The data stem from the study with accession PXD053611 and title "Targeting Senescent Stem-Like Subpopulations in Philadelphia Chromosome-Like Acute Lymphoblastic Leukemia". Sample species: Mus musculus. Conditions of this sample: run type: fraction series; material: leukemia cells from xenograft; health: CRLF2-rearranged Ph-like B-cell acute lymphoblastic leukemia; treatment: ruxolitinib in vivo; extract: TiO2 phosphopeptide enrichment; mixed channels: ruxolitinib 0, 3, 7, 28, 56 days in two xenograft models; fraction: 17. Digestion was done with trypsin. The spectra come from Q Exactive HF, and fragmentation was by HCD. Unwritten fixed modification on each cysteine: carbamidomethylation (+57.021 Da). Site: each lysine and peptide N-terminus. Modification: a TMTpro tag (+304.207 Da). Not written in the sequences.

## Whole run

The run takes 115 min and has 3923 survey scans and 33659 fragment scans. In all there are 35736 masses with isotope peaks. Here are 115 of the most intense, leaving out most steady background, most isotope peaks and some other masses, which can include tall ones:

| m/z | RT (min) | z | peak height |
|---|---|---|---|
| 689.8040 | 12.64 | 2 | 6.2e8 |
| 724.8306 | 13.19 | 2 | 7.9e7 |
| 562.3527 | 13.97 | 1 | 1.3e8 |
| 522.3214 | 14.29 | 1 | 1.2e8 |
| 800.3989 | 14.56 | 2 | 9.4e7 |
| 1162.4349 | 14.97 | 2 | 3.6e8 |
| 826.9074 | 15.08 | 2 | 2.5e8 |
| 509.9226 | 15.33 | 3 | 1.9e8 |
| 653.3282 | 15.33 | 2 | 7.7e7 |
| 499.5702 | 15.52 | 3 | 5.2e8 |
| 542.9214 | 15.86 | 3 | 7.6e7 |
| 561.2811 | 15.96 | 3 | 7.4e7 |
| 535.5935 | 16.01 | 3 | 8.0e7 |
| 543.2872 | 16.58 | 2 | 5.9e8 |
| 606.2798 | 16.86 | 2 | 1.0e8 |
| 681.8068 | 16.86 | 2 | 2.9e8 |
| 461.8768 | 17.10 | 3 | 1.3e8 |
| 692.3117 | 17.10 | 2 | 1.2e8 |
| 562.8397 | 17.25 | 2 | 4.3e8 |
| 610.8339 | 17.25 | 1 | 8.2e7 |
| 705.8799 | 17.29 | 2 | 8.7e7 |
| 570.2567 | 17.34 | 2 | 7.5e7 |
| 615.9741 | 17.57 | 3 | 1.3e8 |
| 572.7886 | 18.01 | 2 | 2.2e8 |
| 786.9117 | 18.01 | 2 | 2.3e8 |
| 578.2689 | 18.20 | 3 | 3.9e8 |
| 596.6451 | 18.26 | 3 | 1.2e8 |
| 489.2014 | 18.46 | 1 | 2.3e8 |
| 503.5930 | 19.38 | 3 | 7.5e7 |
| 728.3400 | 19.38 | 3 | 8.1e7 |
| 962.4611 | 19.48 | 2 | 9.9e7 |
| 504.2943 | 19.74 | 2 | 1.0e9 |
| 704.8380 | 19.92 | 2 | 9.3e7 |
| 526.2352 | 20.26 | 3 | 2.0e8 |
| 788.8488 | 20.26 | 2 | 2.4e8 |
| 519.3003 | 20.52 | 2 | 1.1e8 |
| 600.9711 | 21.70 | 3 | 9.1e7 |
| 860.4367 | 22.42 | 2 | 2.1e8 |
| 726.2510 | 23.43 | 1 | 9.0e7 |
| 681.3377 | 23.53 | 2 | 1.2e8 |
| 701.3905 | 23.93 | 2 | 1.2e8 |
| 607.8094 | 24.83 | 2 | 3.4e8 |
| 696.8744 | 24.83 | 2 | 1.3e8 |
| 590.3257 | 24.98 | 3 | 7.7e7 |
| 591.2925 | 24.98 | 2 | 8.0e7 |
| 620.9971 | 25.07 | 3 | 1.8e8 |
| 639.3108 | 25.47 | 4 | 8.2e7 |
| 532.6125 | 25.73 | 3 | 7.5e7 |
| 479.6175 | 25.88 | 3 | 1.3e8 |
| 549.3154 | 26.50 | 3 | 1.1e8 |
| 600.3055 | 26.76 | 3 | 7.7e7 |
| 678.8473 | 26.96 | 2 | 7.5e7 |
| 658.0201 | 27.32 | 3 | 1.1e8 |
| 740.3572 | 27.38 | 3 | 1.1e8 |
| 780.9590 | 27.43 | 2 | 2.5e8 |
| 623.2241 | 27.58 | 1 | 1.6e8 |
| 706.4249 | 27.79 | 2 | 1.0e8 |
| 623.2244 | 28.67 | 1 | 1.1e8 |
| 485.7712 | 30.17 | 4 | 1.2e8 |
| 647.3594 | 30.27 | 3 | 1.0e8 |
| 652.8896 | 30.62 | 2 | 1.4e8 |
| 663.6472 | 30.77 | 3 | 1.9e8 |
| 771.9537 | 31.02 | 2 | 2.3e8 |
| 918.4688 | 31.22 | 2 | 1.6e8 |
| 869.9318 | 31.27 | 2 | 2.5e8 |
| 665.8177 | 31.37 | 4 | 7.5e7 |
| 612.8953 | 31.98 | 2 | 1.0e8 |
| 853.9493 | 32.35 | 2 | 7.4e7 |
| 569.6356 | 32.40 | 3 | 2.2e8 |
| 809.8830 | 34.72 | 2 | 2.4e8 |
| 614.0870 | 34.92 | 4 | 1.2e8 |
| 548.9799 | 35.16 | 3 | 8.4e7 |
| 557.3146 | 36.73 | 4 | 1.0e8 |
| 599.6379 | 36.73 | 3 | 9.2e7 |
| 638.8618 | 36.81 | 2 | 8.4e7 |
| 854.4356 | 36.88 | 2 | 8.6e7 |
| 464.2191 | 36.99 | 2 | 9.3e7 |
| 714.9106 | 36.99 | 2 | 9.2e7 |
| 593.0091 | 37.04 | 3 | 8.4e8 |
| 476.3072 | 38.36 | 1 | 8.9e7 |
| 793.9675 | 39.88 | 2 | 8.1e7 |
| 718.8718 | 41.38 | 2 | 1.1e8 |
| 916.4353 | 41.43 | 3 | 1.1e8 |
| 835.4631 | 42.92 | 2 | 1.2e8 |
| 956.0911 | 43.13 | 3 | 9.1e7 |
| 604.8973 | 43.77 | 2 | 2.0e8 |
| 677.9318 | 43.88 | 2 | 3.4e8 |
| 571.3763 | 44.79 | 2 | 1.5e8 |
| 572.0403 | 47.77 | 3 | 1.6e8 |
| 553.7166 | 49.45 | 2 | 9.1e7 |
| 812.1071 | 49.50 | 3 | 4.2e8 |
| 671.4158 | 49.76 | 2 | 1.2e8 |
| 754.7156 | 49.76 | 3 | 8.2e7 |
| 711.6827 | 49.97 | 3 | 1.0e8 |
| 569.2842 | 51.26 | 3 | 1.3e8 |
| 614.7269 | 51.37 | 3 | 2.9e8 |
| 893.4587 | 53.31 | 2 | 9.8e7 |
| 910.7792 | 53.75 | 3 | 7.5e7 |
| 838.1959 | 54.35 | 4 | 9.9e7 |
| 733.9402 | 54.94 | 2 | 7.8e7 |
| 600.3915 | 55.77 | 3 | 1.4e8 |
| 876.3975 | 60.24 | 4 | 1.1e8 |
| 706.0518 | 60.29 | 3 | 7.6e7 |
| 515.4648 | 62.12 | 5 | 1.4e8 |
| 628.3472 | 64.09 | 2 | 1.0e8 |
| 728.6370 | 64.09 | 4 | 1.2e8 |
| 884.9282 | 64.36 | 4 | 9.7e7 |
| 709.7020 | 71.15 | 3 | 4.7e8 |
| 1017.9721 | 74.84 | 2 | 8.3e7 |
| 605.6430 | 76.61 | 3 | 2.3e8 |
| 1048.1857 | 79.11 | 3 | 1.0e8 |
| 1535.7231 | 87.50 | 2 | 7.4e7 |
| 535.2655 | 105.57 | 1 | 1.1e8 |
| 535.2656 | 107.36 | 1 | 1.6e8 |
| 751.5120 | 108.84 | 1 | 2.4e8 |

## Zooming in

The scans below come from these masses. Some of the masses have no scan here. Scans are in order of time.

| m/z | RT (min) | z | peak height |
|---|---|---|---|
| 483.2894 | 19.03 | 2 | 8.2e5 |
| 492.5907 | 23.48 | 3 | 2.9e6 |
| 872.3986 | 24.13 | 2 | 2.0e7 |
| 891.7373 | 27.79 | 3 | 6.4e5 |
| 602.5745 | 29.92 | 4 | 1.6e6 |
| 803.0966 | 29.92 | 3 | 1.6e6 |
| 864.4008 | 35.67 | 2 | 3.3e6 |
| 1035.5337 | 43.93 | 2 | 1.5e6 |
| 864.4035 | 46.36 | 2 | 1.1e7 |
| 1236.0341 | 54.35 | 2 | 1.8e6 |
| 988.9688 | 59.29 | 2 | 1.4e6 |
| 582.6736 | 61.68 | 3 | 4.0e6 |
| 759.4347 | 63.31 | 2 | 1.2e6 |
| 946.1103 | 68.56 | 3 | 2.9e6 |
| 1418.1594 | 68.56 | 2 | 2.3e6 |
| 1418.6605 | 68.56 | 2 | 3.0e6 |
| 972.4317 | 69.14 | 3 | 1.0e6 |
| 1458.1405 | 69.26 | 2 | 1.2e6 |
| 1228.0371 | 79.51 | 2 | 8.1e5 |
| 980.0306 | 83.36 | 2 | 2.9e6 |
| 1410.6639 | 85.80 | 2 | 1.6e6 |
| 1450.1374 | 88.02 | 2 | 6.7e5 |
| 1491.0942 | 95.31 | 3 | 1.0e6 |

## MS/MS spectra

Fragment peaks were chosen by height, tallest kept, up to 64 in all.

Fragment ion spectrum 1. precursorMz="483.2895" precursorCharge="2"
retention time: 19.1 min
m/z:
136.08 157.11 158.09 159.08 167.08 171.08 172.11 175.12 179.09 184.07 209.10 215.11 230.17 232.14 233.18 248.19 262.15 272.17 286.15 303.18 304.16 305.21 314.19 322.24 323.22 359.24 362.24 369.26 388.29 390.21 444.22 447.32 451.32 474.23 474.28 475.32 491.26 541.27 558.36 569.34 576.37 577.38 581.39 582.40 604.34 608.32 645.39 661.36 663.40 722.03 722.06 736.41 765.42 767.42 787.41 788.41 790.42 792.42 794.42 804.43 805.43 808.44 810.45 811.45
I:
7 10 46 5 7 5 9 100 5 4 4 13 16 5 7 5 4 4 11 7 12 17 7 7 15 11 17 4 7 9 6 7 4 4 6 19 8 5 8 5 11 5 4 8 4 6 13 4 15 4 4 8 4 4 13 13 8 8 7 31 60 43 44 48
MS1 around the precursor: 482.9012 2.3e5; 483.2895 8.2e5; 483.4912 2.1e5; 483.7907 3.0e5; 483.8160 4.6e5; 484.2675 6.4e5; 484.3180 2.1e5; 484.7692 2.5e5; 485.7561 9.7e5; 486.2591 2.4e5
Putative peptide: GLTSAGR - 0.99
Peak identities: 157.11 -> y1-H2O, 158.09 -> y1-NH3, 175.12 -> y1, 215.11 -> y2-NH3, 232.14 -> y2, 286.15 -> y3-NH3, 303.18 -> y3, 305.21 -> tag ion, 362.24 -> b1, 390.21 -> y4, 447.32 -> a2, 474.23 -> y5-NH3, 474.28 -> precursor-H2O++, 475.32 -> b2, 491.26 -> y5, 558.36 -> b3-H2O, 576.37 -> b3, 604.34 -> y6, 645.39 -> b4-H2O, 663.40 -> b4

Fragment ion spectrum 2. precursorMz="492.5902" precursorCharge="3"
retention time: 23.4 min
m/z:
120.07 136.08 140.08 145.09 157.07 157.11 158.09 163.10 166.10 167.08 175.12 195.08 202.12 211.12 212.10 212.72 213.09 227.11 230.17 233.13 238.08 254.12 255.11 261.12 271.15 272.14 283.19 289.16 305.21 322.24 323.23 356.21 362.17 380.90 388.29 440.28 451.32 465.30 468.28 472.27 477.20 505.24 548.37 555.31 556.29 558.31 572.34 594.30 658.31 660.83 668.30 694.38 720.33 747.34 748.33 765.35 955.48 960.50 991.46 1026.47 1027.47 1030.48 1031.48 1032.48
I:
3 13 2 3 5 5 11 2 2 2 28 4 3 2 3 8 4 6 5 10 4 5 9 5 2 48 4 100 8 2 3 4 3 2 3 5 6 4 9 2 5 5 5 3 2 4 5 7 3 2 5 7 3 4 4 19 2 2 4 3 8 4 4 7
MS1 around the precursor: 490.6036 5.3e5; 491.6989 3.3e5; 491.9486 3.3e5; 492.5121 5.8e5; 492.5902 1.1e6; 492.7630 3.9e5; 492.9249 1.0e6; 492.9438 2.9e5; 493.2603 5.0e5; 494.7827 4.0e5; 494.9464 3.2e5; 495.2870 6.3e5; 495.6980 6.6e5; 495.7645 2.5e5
Putative peptide: YSRPYTDNR - 0.99
Peak identities: 136.08 -> immonium Y, 145.09 -> y2++, 157.11 -> y1-H2O, 158.09 -> y1-NH3, 175.12 -> y1, 233.13 -> PY-CO internal, 261.12 -> PY internal, 271.15 -> y2-H2O, 272.14 -> y2-NH3, 289.16 -> y2, 305.21 -> tag ion, 356.21 -> b3++, 362.17 -> PYT internal, 440.28 -> a1, 468.28 -> b1, 477.20 -> PYTD internal, 505.24 -> y4, 555.31 -> b2, 594.30 -> b7++, 668.30 -> y5, 694.38 -> b3-NH3, 747.34 -> y6-H2O, 748.33 -> y6-NH3, 765.35 -> y6, 991.46 -> y8-NH3

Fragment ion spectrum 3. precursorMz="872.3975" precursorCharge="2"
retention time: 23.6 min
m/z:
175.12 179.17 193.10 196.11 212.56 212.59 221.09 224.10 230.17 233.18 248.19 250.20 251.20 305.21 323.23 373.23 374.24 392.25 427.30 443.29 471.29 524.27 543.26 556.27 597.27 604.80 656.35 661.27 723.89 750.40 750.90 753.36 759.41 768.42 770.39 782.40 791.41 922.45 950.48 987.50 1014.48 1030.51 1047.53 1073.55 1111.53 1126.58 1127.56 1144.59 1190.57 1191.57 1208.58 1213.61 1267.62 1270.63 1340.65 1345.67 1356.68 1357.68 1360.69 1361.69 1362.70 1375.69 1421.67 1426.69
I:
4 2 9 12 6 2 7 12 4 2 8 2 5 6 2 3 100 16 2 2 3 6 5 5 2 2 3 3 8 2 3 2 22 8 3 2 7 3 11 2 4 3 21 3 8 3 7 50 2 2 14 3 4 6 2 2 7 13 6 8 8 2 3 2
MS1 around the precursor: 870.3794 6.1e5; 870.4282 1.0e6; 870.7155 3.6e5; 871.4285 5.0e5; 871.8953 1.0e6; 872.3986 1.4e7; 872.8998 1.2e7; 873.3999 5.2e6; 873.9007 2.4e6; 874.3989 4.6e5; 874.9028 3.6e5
Putative peptide: S(ph)PPPM(ox)NLGM(ox)NNR - 0.90
Peak identities: 175.12 -> y1, 305.21 -> tag ion, 471.29 -> b2-H3PO4, 543.26 -> y5-CH4SO, 656.35 -> y6-CH4SO, 770.39 -> y7-CH4SO, 1014.48 -> y9-CH4SO, 1111.53 -> y10-CH4SO, 1208.58 -> y11-CH4SO, 1357.68 -> b10-H3PO4

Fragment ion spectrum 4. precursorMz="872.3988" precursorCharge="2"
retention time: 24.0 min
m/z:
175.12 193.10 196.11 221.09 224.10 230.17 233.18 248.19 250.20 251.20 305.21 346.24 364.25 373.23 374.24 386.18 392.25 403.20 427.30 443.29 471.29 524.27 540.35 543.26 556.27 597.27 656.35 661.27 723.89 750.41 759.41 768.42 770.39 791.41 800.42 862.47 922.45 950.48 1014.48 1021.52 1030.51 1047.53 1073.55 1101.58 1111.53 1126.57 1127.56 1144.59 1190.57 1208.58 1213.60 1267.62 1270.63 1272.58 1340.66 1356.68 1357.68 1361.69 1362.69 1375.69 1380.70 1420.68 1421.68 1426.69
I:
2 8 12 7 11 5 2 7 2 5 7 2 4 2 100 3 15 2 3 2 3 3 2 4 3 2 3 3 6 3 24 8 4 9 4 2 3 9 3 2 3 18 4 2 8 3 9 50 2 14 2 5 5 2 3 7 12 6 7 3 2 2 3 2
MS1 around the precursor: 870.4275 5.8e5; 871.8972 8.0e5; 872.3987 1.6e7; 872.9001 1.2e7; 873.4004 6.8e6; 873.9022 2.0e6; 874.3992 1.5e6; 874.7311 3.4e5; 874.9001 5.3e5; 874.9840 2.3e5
Putative peptide: S(ph)PPPM(ox)NLGM(ox)NNR - 0.90
Peak identities: 175.12 -> y1, 305.21 -> tag ion, 386.18 -> y3-NH3, 403.20 -> y3, 471.29 -> b2-H3PO4, 543.26 -> y5-CH4SO, 656.35 -> y6-CH4SO, 770.39 -> y7-CH4SO, 1014.48 -> y9-CH4SO, 1111.53 -> y10-CH4SO, 1208.58 -> y11-CH4SO, 1272.58 -> y11, 1357.68 -> b10-H3PO4

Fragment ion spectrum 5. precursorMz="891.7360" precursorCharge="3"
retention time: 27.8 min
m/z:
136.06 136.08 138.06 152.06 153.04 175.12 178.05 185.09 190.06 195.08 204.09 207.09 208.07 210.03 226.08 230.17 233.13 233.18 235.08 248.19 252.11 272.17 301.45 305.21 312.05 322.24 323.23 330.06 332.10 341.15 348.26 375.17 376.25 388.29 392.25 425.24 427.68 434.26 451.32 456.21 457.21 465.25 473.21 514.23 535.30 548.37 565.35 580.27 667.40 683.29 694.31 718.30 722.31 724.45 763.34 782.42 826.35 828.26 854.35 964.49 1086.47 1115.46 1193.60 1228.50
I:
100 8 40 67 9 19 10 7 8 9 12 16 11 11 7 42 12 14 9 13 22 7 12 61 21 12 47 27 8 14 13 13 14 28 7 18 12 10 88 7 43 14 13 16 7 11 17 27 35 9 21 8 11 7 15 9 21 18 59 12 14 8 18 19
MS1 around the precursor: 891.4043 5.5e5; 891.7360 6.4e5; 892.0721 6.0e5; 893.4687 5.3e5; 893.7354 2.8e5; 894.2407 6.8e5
Putative peptide: CDNCPYNHNPDQADTDK picked at isotope +1 - 0.70; else CDNCPYNHN(deam)PDQADTDK - 0.30
Either deamidation, or the instrument picked a heavier isotope.
Peak identities (best match): 136.08 -> immonium Y, 305.21 -> tag ion, 341.15 -> PDQ internal, 375.17 -> PYN internal, 451.32 -> y1, 465.25 -> b1, 580.27 -> b2, 667.40 -> y3, 683.29 -> b8++, 694.31 -> b3, 782.42 -> y4, 826.35 -> a4, 854.35 -> b4, 964.49 -> y6-NH3, 1193.60 -> y8, 1228.50 -> b7

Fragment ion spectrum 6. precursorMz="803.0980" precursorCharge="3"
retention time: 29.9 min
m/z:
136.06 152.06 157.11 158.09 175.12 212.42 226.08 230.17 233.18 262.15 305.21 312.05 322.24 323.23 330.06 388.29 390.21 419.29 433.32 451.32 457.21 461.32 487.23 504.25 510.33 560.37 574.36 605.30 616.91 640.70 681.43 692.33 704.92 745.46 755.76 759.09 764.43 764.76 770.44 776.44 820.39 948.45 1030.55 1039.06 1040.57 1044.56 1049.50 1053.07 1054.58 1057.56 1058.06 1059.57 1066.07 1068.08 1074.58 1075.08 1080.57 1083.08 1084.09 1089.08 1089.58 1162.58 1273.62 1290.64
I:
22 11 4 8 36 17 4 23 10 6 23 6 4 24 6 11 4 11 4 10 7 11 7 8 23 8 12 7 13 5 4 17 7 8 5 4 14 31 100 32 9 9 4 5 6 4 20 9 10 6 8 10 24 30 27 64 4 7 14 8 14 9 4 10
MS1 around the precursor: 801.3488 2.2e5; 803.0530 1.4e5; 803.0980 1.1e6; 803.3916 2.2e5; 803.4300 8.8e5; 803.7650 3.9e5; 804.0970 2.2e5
Putative peptide: RKGS(ph)QITQQSTNQSR - 0.99
Peak identities: 157.11 -> y1-H2O, 158.09 -> y1-NH3, 175.12 -> y1, 262.15 -> y2, 305.21 -> tag ion, 390.21 -> y3, 461.32 -> b1, 487.23 -> y4-NH3, 504.25 -> y4, 510.33 -> b4-H3PO4++, 574.36 -> b5-H3PO4++, 605.30 -> y5, 681.43 -> b7-H3PO4++, 692.33 -> y6, 745.46 -> b8-H3PO4++, 770.44 -> precursor-H3PO4+++, 820.39 -> y7, 948.45 -> y8, 1049.50 -> y9, 1162.58 -> y10, 1273.62 -> y11-NH3, 1290.64 -> y11

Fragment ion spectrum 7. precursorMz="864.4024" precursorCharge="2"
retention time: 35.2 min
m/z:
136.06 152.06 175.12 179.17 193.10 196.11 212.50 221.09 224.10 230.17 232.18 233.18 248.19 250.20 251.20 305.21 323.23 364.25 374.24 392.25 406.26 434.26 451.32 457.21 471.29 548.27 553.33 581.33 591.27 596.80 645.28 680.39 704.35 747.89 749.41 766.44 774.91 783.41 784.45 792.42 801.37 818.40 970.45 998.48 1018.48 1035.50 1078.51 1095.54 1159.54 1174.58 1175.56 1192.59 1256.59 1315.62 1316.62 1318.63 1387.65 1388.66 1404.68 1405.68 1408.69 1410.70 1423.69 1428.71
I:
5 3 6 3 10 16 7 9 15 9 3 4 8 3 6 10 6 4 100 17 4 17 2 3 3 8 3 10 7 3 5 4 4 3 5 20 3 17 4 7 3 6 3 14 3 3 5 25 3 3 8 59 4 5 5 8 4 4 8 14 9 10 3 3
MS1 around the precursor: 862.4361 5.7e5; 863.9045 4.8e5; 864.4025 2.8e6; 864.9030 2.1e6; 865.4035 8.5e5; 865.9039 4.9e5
Putative peptide: S(ph)PPPM(ox)NLGMNNR - 0.90
Peak identities: 175.12 -> y1, 305.21 -> tag ion, 471.29 -> b2-H3PO4, 591.27 -> y5, 704.35 -> y6, 801.37 -> y7-NH3, 818.40 -> y7, 998.48 -> y9-CH4SO, 1095.54 -> y10-CH4SO, 1159.54 -> y10, 1192.59 -> y11-CH4SO, 1256.59 -> y11

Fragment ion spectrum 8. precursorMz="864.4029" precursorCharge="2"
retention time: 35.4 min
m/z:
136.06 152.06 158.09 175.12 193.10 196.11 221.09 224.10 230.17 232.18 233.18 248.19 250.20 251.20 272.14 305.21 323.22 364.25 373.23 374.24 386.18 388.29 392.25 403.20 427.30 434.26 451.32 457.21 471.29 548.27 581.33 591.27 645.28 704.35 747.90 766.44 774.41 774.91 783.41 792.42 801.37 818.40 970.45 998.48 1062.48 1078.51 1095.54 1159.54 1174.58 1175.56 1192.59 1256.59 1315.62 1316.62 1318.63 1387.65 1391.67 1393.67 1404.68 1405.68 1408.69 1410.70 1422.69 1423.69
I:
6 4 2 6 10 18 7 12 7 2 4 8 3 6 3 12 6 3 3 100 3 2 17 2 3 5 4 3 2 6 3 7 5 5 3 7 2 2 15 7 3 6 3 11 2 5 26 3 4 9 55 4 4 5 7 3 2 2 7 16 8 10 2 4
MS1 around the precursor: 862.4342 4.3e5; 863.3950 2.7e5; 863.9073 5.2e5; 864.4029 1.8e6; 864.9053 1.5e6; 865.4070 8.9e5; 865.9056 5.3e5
The same precursor as scan 7 and at about the same time. Recurring here: scan 7's y1, y5, y6, y7, y10 and y11.
Putative peptide: S(ph)PPPM(ox)NLGMNNR - 0.90
Peak identities: 158.09 -> y1-NH3, 175.12 -> y1, 272.14 -> y2-NH3, 305.21 -> tag ion, 386.18 -> y3-NH3, 403.20 -> y3, 471.29 -> b2-H3PO4, 591.27 -> y5, 704.35 -> y6, 801.37 -> y7-NH3, 818.40 -> y7, 998.48 -> y9-CH4SO, 1062.48 -> y9, 1095.54 -> y10-CH4SO, 1159.54 -> y10, 1192.59 -> y11-CH4SO, 1256.59 -> y11

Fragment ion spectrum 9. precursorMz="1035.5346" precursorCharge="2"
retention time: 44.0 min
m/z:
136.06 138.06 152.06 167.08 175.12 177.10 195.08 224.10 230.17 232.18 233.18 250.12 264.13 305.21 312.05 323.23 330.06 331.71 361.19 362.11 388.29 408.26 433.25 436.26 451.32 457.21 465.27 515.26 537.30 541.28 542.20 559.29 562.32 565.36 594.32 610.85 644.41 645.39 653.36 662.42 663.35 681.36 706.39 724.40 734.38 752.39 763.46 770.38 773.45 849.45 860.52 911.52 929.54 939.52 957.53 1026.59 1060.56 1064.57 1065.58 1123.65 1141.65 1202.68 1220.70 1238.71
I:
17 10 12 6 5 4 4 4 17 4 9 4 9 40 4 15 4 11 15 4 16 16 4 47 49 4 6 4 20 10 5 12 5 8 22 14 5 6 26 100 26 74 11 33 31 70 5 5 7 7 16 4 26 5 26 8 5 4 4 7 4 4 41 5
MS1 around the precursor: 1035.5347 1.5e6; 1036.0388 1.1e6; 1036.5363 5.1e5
Putative peptide: MTGSAPPPS(ph)PTPNK - 0.99
Peak identities: 305.21 -> tag ion, 362.11 -> PPS(ph) internal, 408.26 -> a1, 436.26 -> b1, 451.32 -> y1, 537.30 -> b2, 562.32 -> y8-H3PO4++, 565.36 -> y2, 594.32 -> b3, 610.85 -> y9-H3PO4++, 644.41 -> y3-H2O, 645.39 -> y3-NH3, 653.36 -> a4, 662.42 -> y3, 663.35 -> b4-H2O, 681.36 -> b4, 724.40 -> a5, 734.38 -> b5-H2O, 752.39 -> b5, 763.46 -> y4, 849.45 -> b6, 860.52 -> y5, 929.54 -> y6-H3PO4, 1026.59 -> y7-H3PO4, 1123.65 -> y8-H3PO4, 1220.70 -> y9-H3PO4

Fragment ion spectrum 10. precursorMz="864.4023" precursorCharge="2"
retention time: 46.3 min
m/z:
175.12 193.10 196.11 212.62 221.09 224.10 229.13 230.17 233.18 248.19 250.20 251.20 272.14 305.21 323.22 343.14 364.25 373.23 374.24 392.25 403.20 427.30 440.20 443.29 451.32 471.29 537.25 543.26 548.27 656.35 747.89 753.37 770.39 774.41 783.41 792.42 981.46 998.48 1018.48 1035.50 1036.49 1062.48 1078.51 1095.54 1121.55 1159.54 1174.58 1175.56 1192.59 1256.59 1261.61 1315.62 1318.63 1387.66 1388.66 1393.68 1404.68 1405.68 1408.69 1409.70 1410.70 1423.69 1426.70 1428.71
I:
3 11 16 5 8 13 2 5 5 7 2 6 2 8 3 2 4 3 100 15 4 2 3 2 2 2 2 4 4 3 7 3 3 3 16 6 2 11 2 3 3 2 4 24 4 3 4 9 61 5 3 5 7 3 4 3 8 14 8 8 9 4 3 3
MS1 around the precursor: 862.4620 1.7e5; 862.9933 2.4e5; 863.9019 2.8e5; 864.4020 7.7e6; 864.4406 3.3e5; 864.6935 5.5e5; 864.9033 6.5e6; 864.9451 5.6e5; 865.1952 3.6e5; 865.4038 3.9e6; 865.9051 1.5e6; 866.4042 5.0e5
Same precursor as scan 7, but 11 min later. A modification may sit on another residue here, which would move the fragments between the two sites. Shared peaks include scan 7's y1, y10 and y11.
Putative peptide: S(ph)PPPMNLGM(ox)NNR - 0.55; else S(ph)PPPM(ox)NLGMNNR - 0.35
Too few site-determining ions to place the modification firmly.
Peak identities (best match): 175.12 -> y1, 272.14 -> y2-NH3, 305.21 -> tag ion, 403.20 -> y3, 471.29 -> b2-H3PO4, 543.26 -> y5-CH4SO, 656.35 -> y6-CH4SO, 770.39 -> y7-CH4SO, 998.48 -> y9-CH4SO, 1062.48 -> y9, 1095.54 -> y10-CH4SO, 1159.54 -> y10, 1192.59 -> y11-CH4SO, 1256.59 -> y11

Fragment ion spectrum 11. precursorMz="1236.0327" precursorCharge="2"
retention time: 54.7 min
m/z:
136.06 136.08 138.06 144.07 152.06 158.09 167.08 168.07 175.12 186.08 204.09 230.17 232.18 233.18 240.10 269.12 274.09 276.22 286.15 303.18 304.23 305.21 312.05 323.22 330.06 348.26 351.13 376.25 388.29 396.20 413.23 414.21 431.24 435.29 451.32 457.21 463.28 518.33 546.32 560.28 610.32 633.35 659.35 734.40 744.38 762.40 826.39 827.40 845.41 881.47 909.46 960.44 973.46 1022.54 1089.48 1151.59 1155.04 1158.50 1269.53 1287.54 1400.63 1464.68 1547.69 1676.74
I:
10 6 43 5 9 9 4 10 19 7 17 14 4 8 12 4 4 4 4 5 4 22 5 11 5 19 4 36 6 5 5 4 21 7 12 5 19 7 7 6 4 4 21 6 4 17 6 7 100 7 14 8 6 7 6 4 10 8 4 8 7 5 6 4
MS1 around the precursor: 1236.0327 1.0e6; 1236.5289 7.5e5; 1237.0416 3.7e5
Putative peptide: ASM(ox)SEFLES(ph)EDGEVEQQR - 0.99
Peak identities: 158.09 -> y1-NH3, 175.12 -> y1, 286.15 -> y2-NH3, 303.18 -> y2, 305.21 -> tag ion, 348.26 -> a1, 376.25 -> b1, 413.23 -> y3-H2O, 414.21 -> y3-NH3, 431.24 -> y3, 435.29 -> a2, 463.28 -> b2, 546.32 -> b3-CH4SO, 560.28 -> y4, 610.32 -> b3, 633.35 -> b4-CH4SO, 659.35 -> y5, 762.40 -> b5-CH4SO, 826.39 -> b5, 827.40 -> y7-H2O, 845.41 -> y7, 909.46 -> b6-CH4SO, 960.44 -> y8, 973.46 -> b6, 1022.54 -> b7-CH4SO, 1089.48 -> y9, 1151.59 -> b8-CH4SO, 1158.50 -> y10-H3PO4, 1287.54 -> y11-H3PO4, 1400.63 -> y12-H3PO4, 1547.69 -> y13-H3PO4, 1676.74 -> y14-H3PO4

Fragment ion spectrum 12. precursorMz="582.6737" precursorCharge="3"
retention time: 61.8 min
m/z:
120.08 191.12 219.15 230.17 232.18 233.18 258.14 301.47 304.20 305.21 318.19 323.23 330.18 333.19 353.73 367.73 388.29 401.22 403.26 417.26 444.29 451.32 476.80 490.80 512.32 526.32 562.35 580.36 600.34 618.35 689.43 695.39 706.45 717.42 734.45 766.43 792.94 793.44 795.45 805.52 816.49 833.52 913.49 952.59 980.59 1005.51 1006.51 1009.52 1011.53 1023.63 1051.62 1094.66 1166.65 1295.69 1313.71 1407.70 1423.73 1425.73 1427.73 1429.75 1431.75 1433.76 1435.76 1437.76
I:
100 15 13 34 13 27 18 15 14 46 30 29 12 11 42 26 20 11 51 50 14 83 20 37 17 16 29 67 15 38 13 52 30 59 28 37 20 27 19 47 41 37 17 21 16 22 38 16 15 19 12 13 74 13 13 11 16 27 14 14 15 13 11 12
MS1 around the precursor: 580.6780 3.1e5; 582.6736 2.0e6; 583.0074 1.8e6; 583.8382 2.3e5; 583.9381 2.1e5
Putative peptide: RSSVVFADEK - 0.99
Peak identities: 120.08 -> immonium F, 305.21 -> tag ion, 318.19 -> b3++, 367.73 -> b4++, 417.26 -> b5++, 451.32 -> y1, 490.80 -> b6++, 526.32 -> b7++, 562.35 -> y2-H2O, 580.36 -> y2, 618.35 -> b3-NH3, 695.39 -> y3, 706.45 -> a4, 717.42 -> b4-NH3, 734.45 -> b4, 766.43 -> y4, 805.52 -> a5, 816.49 -> b5-NH3, 833.52 -> b5, 913.49 -> y5, 952.59 -> a6, 980.59 -> b6, 1023.63 -> a7, 1051.62 -> b7, 1166.65 -> b8, 1295.69 -> b9

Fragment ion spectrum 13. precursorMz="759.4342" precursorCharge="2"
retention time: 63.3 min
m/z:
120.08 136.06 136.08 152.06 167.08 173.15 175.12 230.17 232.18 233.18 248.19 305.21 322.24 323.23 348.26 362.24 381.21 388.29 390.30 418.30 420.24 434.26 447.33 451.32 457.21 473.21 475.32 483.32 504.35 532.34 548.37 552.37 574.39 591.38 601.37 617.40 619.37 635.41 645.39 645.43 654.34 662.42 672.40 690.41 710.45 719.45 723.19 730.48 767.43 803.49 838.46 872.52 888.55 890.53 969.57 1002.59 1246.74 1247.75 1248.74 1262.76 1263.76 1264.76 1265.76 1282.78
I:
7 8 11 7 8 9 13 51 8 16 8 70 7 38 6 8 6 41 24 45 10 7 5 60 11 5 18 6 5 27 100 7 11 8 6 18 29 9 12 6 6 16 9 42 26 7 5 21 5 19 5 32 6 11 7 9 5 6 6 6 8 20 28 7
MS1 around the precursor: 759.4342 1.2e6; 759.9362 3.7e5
Putative peptide: LNSALS(ph)PK - 0.99
Peak identities: 305.21 -> tag ion, 390.30 -> a1, 418.30 -> b1, 451.32 -> y1, 504.35 -> a2, 532.34 -> b2, 548.37 -> y2, 591.38 -> a3, 601.37 -> b3-H2O, 617.40 -> y3-H3PO4, 619.37 -> b3, 662.42 -> a4, 672.40 -> b4-H2O, 690.41 -> b4, 710.45 -> precursor-H3PO4++, 730.48 -> y4-H3PO4, 803.49 -> b5, 872.52 -> b6-H3PO4, 888.55 -> y6-H3PO4, 969.57 -> b7-H3PO4, 1002.59 -> y7-H3PO4

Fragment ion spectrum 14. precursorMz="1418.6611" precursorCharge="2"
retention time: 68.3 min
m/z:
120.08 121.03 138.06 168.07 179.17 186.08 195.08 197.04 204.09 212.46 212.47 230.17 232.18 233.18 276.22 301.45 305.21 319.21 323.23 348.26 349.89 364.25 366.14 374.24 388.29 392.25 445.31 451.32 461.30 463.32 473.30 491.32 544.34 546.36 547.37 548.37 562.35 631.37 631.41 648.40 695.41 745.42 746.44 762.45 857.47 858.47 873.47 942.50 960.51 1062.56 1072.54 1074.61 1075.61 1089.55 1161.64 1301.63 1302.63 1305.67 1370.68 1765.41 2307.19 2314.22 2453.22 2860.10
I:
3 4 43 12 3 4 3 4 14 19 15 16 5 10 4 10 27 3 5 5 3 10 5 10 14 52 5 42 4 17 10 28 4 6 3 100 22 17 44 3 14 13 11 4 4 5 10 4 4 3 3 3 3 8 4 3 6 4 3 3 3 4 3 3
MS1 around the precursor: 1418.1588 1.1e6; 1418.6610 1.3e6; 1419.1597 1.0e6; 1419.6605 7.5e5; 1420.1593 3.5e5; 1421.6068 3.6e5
Putative peptide: SVAS(ph)NQSEMEYSSLQDM(ox)PK picked at isotope +1 - 0.90
Peak identities: 305.21 -> tag ion, 364.25 -> a1, 392.25 -> b1, 451.32 -> y1, 463.32 -> a2, 473.30 -> b2-H2O, 491.32 -> b2, 544.34 -> b3-H2O, 548.37 -> y2, 562.35 -> b3, 631.37 -> b4-H3PO4, 631.41 -> y3-CH4SO, 695.41 -> y3, 745.42 -> b5-H3PO4, 746.44 -> y4-CH4SO, 873.47 -> b6-H3PO4, 960.51 -> b7-H3PO4, 1074.61 -> y7-CH4SO, 1075.61 -> y7-CH4SO isotope, 1089.55 -> b8-H3PO4, 1161.64 -> y8-CH4SO

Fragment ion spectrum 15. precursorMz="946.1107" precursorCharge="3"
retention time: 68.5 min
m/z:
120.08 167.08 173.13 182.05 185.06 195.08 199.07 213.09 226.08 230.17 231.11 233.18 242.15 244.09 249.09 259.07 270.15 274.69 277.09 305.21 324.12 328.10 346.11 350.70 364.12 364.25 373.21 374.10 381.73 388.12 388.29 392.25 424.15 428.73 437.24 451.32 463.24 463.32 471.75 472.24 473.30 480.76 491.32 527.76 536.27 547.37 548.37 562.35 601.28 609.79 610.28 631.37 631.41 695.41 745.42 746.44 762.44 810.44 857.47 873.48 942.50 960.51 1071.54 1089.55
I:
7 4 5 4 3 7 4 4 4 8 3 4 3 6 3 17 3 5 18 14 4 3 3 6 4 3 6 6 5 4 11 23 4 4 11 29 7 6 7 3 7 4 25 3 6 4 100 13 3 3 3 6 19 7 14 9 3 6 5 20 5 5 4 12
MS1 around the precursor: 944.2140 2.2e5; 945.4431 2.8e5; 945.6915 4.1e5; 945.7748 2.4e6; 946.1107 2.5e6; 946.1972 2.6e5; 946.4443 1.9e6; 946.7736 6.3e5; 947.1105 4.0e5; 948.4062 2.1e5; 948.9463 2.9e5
Putative peptide: SVAS(ph)NQSEMEYSSLQDM(ox)PK picked at isotope +1 - 0.95
Peak identities: 242.15 -> LQ internal, 244.09 -> QD internal, 274.69 -> y2++, 305.21 -> tag ion, 364.25 -> a1, 392.25 -> b1, 424.15 -> MEY internal, 451.32 -> y1, 463.32 -> a2, 473.30 -> b2-H2O, 491.32 -> b2, 548.37 -> y2, 562.35 -> b3, 631.37 -> b4-H3PO4, 631.41 -> y3-CH4SO, 695.41 -> y3, 745.42 -> b5-H3PO4, 746.44 -> y4-CH4SO, 810.44 -> y4, 873.48 -> b6-H3PO4, 960.51 -> b7-H3PO4, 1089.55 -> b8-H3PO4

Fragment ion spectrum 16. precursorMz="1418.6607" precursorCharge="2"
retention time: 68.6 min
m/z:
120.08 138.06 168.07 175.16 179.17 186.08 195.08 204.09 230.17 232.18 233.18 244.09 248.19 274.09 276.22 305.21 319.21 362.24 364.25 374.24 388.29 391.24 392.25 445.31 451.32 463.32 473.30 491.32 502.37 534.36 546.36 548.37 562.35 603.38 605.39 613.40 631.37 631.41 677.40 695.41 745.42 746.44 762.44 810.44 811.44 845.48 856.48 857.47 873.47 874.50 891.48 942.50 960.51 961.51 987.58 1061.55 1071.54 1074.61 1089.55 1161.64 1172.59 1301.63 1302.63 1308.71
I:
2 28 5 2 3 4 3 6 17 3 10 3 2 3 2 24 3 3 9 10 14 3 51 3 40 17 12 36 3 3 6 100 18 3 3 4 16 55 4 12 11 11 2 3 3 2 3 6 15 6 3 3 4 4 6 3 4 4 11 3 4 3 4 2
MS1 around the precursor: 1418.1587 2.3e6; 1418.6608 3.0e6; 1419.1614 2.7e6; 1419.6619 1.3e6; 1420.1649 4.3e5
Putative peptide: SVAS(ph)NQSEMEYSSLQDM(ox)PK picked at isotope +1 - 0.60; else SVASNQS(ph)EMEYSSLQDM(ox)PK picked at isotope +1 - 0.15; else SVASNQSEMEYSS(ph)LQDM(ox)PK picked at isotope +1 - 0.10; else SVASNQSEMEYS(ph)SLQDM(ox)PK picked at isotope +1 - 0.05
Too few site-determining ions to place the modification firmly.
Peak identities (best match): 244.09 -> QD internal, 305.21 -> tag ion, 364.25 -> a1, 392.25 -> b1, 451.32 -> y1, 463.32 -> a2, 473.30 -> b2-H2O, 491.32 -> b2, 534.36 -> a3, 548.37 -> y2, 562.35 -> b3, 631.37 -> b4-H3PO4, 631.41 -> y3-CH4SO, 677.40 -> y3-H2O, 695.41 -> y3, 745.42 -> b5-H3PO4, 746.44 -> y4-CH4SO, 810.44 -> y4, 811.44 -> y4 isotope, 873.47 -> b6-H3PO4, 874.50 -> y5-CH4SO, 960.51 -> b7-H3PO4, 961.51 -> b7-H3PO4 isotope, 987.58 -> y6-CH4SO, 1074.61 -> y7-CH4SO, 1089.55 -> b8-H3PO4, 1161.64 -> y8-CH4SO

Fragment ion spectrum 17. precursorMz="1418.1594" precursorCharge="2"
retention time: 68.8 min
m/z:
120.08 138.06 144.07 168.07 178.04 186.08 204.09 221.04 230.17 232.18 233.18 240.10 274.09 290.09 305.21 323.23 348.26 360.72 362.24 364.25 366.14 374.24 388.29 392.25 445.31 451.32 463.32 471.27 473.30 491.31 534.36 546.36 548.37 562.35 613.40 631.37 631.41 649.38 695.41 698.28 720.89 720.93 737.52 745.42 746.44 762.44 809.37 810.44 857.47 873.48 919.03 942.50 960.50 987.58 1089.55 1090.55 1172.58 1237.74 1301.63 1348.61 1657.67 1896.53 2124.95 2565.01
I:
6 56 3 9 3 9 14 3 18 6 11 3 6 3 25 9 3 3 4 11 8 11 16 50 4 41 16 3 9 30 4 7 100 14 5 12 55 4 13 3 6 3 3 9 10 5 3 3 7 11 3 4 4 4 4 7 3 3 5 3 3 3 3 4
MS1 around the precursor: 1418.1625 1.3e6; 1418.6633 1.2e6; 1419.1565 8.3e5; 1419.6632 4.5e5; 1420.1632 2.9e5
Putative peptide: SVASNQSEMEYSS(ph)LQDM(ox)PK - 0.35; else SVASNQS(ph)EMEYSSLQDM(ox)PK - 0.25; else SVAS(ph)NQSEMEYSSLQDM(ox)PK - 0.15; else SVASNQSEMEYS(ph)SLQDM(ox)PK - 0.10; else other - 0.15
Too few site-determining ions to place the modification firmly.
Peak identities (best match): 305.21 -> tag ion, 364.25 -> a1, 392.25 -> b1, 451.32 -> y1, 463.32 -> a2, 473.30 -> b2-H2O, 491.31 -> b2, 534.36 -> a3, 548.37 -> y2, 562.35 -> b3, 631.37 -> b4-H2O, 631.41 -> y3-CH4SO, 649.38 -> b4, 695.41 -> y3, 745.42 -> b5-H2O, 746.44 -> y4-CH4SO, 810.44 -> y4, 873.48 -> b6-H2O, 960.50 -> b7-H2O, 987.58 -> y6-CH4SO, 1089.55 -> b8-H2O

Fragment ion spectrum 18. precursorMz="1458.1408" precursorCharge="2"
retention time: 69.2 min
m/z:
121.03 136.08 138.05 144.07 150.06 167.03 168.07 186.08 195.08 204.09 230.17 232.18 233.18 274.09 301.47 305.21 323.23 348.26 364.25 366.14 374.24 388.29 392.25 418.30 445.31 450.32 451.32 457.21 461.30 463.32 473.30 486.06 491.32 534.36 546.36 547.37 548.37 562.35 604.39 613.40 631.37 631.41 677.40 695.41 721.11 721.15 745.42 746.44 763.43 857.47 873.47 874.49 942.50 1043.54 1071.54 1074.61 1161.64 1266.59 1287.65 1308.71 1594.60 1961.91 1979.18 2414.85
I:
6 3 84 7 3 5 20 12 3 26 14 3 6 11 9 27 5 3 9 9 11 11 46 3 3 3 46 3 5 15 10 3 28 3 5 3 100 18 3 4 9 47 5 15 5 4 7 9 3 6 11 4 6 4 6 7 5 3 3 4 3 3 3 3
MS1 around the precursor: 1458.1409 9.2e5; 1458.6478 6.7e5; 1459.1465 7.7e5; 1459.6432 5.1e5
Putative peptide: SVASNQS(ph)EMEYSS(ph)LQDM(ox)PK - 0.20; else SVAS(ph)NQSEMEYSS(ph)LQDM(ox)PK - 0.20; else SVASNQS(ph)EMEYS(ph)SLQDM(ox)PK - 0.15; else SVAS(ph)NQSEMEYS(ph)SLQDM(ox)PK - 0.15; else other - 0.30
Too few site-determining ions to place the modification firmly.
Peak identities (best match): 136.08 -> immonium Y, 305.21 -> tag ion, 364.25 -> a1, 392.25 -> b1, 451.32 -> y1, 463.32 -> a2, 473.30 -> b2-H2O, 491.32 -> b2, 534.36 -> a3, 548.37 -> y2, 562.35 -> b3, 631.37 -> b4-H2O, 631.41 -> y3-CH4SO, 677.40 -> y3-H2O, 695.41 -> y3, 745.42 -> b5-H2O, 746.44 -> y4-CH4SO, 763.43 -> b5, 873.47 -> b6-H2O, 874.49 -> y5-CH4SO

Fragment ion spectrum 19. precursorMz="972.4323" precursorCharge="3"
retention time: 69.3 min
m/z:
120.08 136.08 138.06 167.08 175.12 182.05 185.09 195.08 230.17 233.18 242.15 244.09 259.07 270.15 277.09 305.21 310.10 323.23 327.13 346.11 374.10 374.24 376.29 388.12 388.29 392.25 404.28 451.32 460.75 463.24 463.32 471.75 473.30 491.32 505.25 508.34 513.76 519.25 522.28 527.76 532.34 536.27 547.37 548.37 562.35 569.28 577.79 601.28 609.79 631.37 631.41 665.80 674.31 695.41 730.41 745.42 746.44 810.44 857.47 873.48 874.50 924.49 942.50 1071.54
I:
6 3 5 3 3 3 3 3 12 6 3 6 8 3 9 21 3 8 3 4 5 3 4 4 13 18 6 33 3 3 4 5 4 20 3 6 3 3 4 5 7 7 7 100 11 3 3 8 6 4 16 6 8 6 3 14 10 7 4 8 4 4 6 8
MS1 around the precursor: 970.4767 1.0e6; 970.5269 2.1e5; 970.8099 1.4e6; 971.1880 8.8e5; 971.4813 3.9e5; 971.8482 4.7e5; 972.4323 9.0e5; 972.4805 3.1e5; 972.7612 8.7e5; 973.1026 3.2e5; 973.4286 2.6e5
Putative peptide: SVAS(ph)NQS(ph)EMEYSSLQDM(ox)PK - 0.30; else SVAS(ph)NQSEMEYSS(ph)LQDM(ox)PK - 0.30; else SVAS(ph)NQSEMEYS(ph)SLQDM(ox)PK - 0.25; else SVAS(ph)NQSEMEY(ph)SSLQDM(ox)PK - 0.05
Too few site-determining ions to place the modification firmly.
Peak identities (best match): 136.08 -> immonium Y, 242.15 -> LQ internal, 244.09 -> QD internal, 305.21 -> tag ion, 392.25 -> b1, 451.32 -> y1, 460.75 -> y5-H2O++, 463.32 -> a2, 473.30 -> b2-H2O, 491.32 -> b2, 548.37 -> y2, 562.35 -> b3, 631.37 -> b4-H3PO4, 631.41 -> y3-CH4SO, 695.41 -> y3, 745.42 -> b5-H3PO4, 746.44 -> y4-CH4SO, 810.44 -> y4, 873.48 -> b6-H3PO4, 874.50 -> y5-CH4SO

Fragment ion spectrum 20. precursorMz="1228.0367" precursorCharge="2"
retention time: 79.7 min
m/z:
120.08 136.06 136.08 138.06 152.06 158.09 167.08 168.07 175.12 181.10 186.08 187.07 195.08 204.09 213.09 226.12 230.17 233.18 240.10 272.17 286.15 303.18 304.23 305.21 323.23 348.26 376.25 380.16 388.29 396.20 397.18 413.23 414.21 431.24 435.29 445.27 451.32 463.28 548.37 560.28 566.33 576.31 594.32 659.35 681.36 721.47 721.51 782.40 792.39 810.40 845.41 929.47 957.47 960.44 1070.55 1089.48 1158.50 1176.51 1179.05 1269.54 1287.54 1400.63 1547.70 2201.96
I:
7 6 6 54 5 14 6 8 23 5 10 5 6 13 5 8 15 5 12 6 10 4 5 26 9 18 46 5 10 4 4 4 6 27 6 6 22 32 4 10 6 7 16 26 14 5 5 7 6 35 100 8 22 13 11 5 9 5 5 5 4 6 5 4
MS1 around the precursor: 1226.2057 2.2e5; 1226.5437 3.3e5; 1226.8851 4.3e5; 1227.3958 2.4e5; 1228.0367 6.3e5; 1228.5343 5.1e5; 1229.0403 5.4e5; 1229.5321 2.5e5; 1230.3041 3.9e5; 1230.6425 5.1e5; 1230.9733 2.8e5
Relative to scan 11, this peptide measures about 15.99 Da lighter. Recurring here: scan 11's y1, y2, y3, y4, y5, y7, y8 and y9. Shifted by that mass: that scan's b3 to 594.32, b5 to 810.40, b6 to 957.47.
Putative peptide: ASMSEFLES(ph)EDGEVEQQR - 0.99
Peak identities: 120.08 -> immonium F, 158.09 -> y1-NH3, 175.12 -> y1, 187.07 -> GE internal, 286.15 -> y2-NH3, 303.18 -> y2, 305.21 -> tag ion, 348.26 -> a1, 376.25 -> b1, 413.23 -> y3-H2O, 414.21 -> y3-NH3, 431.24 -> y3, 435.29 -> a2, 445.27 -> b2-H2O, 463.28 -> b2, 560.28 -> y4, 566.33 -> a3, 576.31 -> b3-H2O, 594.32 -> b3, 659.35 -> y5, 681.36 -> b4, 782.40 -> a5, 792.39 -> b5-H2O, 810.40 -> b5, 845.41 -> y7, 929.47 -> a6, 957.47 -> b6, 960.44 -> y8, 1070.55 -> b7, 1089.48 -> y9, 1158.50 -> y10-H3PO4, 1179.05 -> precursor-H3PO4++, 1287.54 -> y11-H3PO4, 1400.63 -> y12-H3PO4, 1547.70 -> y13-H3PO4

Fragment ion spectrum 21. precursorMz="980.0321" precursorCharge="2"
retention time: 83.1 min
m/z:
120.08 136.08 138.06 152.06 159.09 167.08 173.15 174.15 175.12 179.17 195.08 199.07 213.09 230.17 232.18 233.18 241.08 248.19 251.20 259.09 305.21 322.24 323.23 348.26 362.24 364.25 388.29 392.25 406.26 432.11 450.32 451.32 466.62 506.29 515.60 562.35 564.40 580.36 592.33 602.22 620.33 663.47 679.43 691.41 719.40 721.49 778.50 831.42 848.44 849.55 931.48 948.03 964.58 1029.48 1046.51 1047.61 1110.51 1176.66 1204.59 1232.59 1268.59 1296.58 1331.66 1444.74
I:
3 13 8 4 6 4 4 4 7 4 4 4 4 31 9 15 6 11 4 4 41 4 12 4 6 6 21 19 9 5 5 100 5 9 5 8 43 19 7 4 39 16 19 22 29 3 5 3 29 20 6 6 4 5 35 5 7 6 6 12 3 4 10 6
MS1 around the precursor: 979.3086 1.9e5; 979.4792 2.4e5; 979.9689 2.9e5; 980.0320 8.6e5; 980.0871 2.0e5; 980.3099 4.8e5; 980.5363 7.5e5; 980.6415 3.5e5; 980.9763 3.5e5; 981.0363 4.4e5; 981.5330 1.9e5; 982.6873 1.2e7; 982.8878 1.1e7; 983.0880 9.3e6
Putative peptide: SNNVEM(ox)DWVLK - 0.99
Peak identities: 159.09 -> immonium W, 305.21 -> tag ion, 364.25 -> a1, 392.25 -> b1, 451.32 -> y1, 506.29 -> b2, 564.40 -> y2, 620.33 -> b3, 663.47 -> y3, 691.41 -> a4, 719.40 -> b4, 831.42 -> b5-NH3, 848.44 -> b5, 849.55 -> y4, 931.48 -> b6-CH4SO, 948.03 -> precursor-CH4SO++, 964.58 -> y5, 1046.51 -> b7-CH4SO, 1047.61 -> y6-CH4SO, 1110.51 -> b7, 1176.66 -> y7-CH4SO, 1232.59 -> b8-CH4SO, 1268.59 -> a8, 1296.58 -> b8, 1331.66 -> b9-CH4SO, 1444.74 -> b10-CH4SO

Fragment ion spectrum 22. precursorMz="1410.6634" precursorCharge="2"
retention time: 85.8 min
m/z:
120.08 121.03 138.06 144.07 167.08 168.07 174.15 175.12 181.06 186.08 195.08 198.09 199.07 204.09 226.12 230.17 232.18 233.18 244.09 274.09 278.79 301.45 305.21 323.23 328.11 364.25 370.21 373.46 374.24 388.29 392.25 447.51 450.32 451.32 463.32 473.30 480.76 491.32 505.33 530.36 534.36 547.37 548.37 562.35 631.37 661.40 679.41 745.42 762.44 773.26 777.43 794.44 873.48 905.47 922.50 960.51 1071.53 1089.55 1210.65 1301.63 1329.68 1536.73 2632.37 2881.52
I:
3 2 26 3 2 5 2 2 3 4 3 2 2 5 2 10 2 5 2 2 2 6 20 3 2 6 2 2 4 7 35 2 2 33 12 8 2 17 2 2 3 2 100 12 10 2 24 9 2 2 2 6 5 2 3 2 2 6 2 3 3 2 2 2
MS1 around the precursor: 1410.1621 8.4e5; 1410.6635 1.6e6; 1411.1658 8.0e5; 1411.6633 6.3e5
Putative peptide: SVAS(ph)NQSEMEYSSLQDMPK picked at isotope +1 - 0.95
Peak identities: 244.09 -> QD internal, 305.21 -> tag ion, 364.25 -> a1, 392.25 -> b1, 451.32 -> y1, 463.32 -> a2, 473.30 -> b2-H2O, 491.32 -> b2, 530.36 -> y2-H2O, 534.36 -> a3, 548.37 -> y2, 562.35 -> b3, 631.37 -> b4-H3PO4, 661.40 -> y3-H2O, 679.41 -> y3, 745.42 -> b5-H3PO4, 794.44 -> y4, 873.48 -> b6-H3PO4, 905.47 -> y5-NH3, 922.50 -> y5, 960.51 -> b7-H3PO4, 1089.55 -> b8-H3PO4

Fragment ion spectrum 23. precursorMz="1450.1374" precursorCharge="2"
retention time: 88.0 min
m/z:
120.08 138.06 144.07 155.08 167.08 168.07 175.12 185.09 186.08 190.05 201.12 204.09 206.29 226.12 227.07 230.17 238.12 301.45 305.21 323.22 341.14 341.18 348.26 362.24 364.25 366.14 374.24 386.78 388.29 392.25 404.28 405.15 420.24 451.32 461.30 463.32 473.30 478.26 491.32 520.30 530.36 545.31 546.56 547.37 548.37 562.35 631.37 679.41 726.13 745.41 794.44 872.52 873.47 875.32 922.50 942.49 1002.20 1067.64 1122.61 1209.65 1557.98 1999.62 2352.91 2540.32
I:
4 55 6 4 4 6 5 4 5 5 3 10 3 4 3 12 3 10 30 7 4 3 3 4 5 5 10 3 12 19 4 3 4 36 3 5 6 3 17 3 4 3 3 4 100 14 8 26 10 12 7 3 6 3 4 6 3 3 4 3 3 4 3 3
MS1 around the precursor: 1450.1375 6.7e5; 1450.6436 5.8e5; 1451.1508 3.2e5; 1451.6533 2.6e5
Putative peptide: SVAS(ph)NQS(ph)EMEYSSLQDMPK - 0.65; else SVAS(ph)NQSEMEY(ph)SSLQDMPK - 0.15; else other - 0.20
Too few site-determining ions to place the modification firmly.
Peak identities (best match): 201.12 -> SL internal, 305.21 -> tag ion, 364.25 -> a1, 392.25 -> b1, 451.32 -> y1, 463.32 -> a2, 473.30 -> b2-H2O, 491.32 -> b2, 530.36 -> y2-H2O, 548.37 -> y2, 562.35 -> b3, 631.37 -> b4-H3PO4, 679.41 -> y3, 745.41 -> b5-H3PO4, 794.44 -> y4, 873.47 -> b6-H3PO4, 922.50 -> y5, 1122.61 -> y7, 1209.65 -> y8

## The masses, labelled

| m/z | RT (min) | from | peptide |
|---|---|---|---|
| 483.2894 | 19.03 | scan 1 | GLTSAGR |
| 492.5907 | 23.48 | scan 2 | YSRPYTDNR |
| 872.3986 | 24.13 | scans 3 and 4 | S(ph)PPPM(ox)NLGM(ox)NNR |
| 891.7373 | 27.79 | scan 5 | CDNCPYNHNPDQADTDK picked at isotope +1 (uncertain) |
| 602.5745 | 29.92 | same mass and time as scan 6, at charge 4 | RKGS(ph)QITQQSTNQSR |
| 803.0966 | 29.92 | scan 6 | RKGS(ph)QITQQSTNQSR |
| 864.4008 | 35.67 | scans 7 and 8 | S(ph)PPPM(ox)NLGMNNR |
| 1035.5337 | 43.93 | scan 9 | MTGSAPPPS(ph)PTPNK |
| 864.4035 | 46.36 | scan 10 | S(ph)PPPMNLGM(ox)NNR (site uncertain) |
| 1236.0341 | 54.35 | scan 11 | ASM(ox)SEFLES(ph)EDGEVEQQR |
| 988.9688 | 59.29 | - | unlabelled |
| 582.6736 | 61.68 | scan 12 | RSSVVFADEK |
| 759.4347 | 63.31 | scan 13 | LNSALS(ph)PK |
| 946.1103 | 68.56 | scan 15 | SVAS(ph)NQSEMEYSSLQDM(ox)PK picked at isotope +1 |
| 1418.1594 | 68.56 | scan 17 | SVASNQSEMEYSS(ph)LQDM(ox)PK (site uncertain) |
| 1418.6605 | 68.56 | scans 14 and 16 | SVAS(ph)NQSEMEYSSLQDM(ox)PK picked at isotope +1 |
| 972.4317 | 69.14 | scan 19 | SVAS(ph)NQS(ph)EMEYSSLQDM(ox)PK (site uncertain) |
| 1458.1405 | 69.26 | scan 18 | SVASNQS(ph)EMEYSS(ph)LQDM(ox)PK (only a guess) |
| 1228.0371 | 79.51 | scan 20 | ASMSEFLES(ph)EDGEVEQQR |
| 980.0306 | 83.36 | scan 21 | SNNVEM(ox)DWVLK |
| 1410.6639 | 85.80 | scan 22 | SVAS(ph)NQSEMEYSSLQDMPK picked at isotope +1 |
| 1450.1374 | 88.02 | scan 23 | SVAS(ph)NQS(ph)EMEYSSLQDMPK (site uncertain) |
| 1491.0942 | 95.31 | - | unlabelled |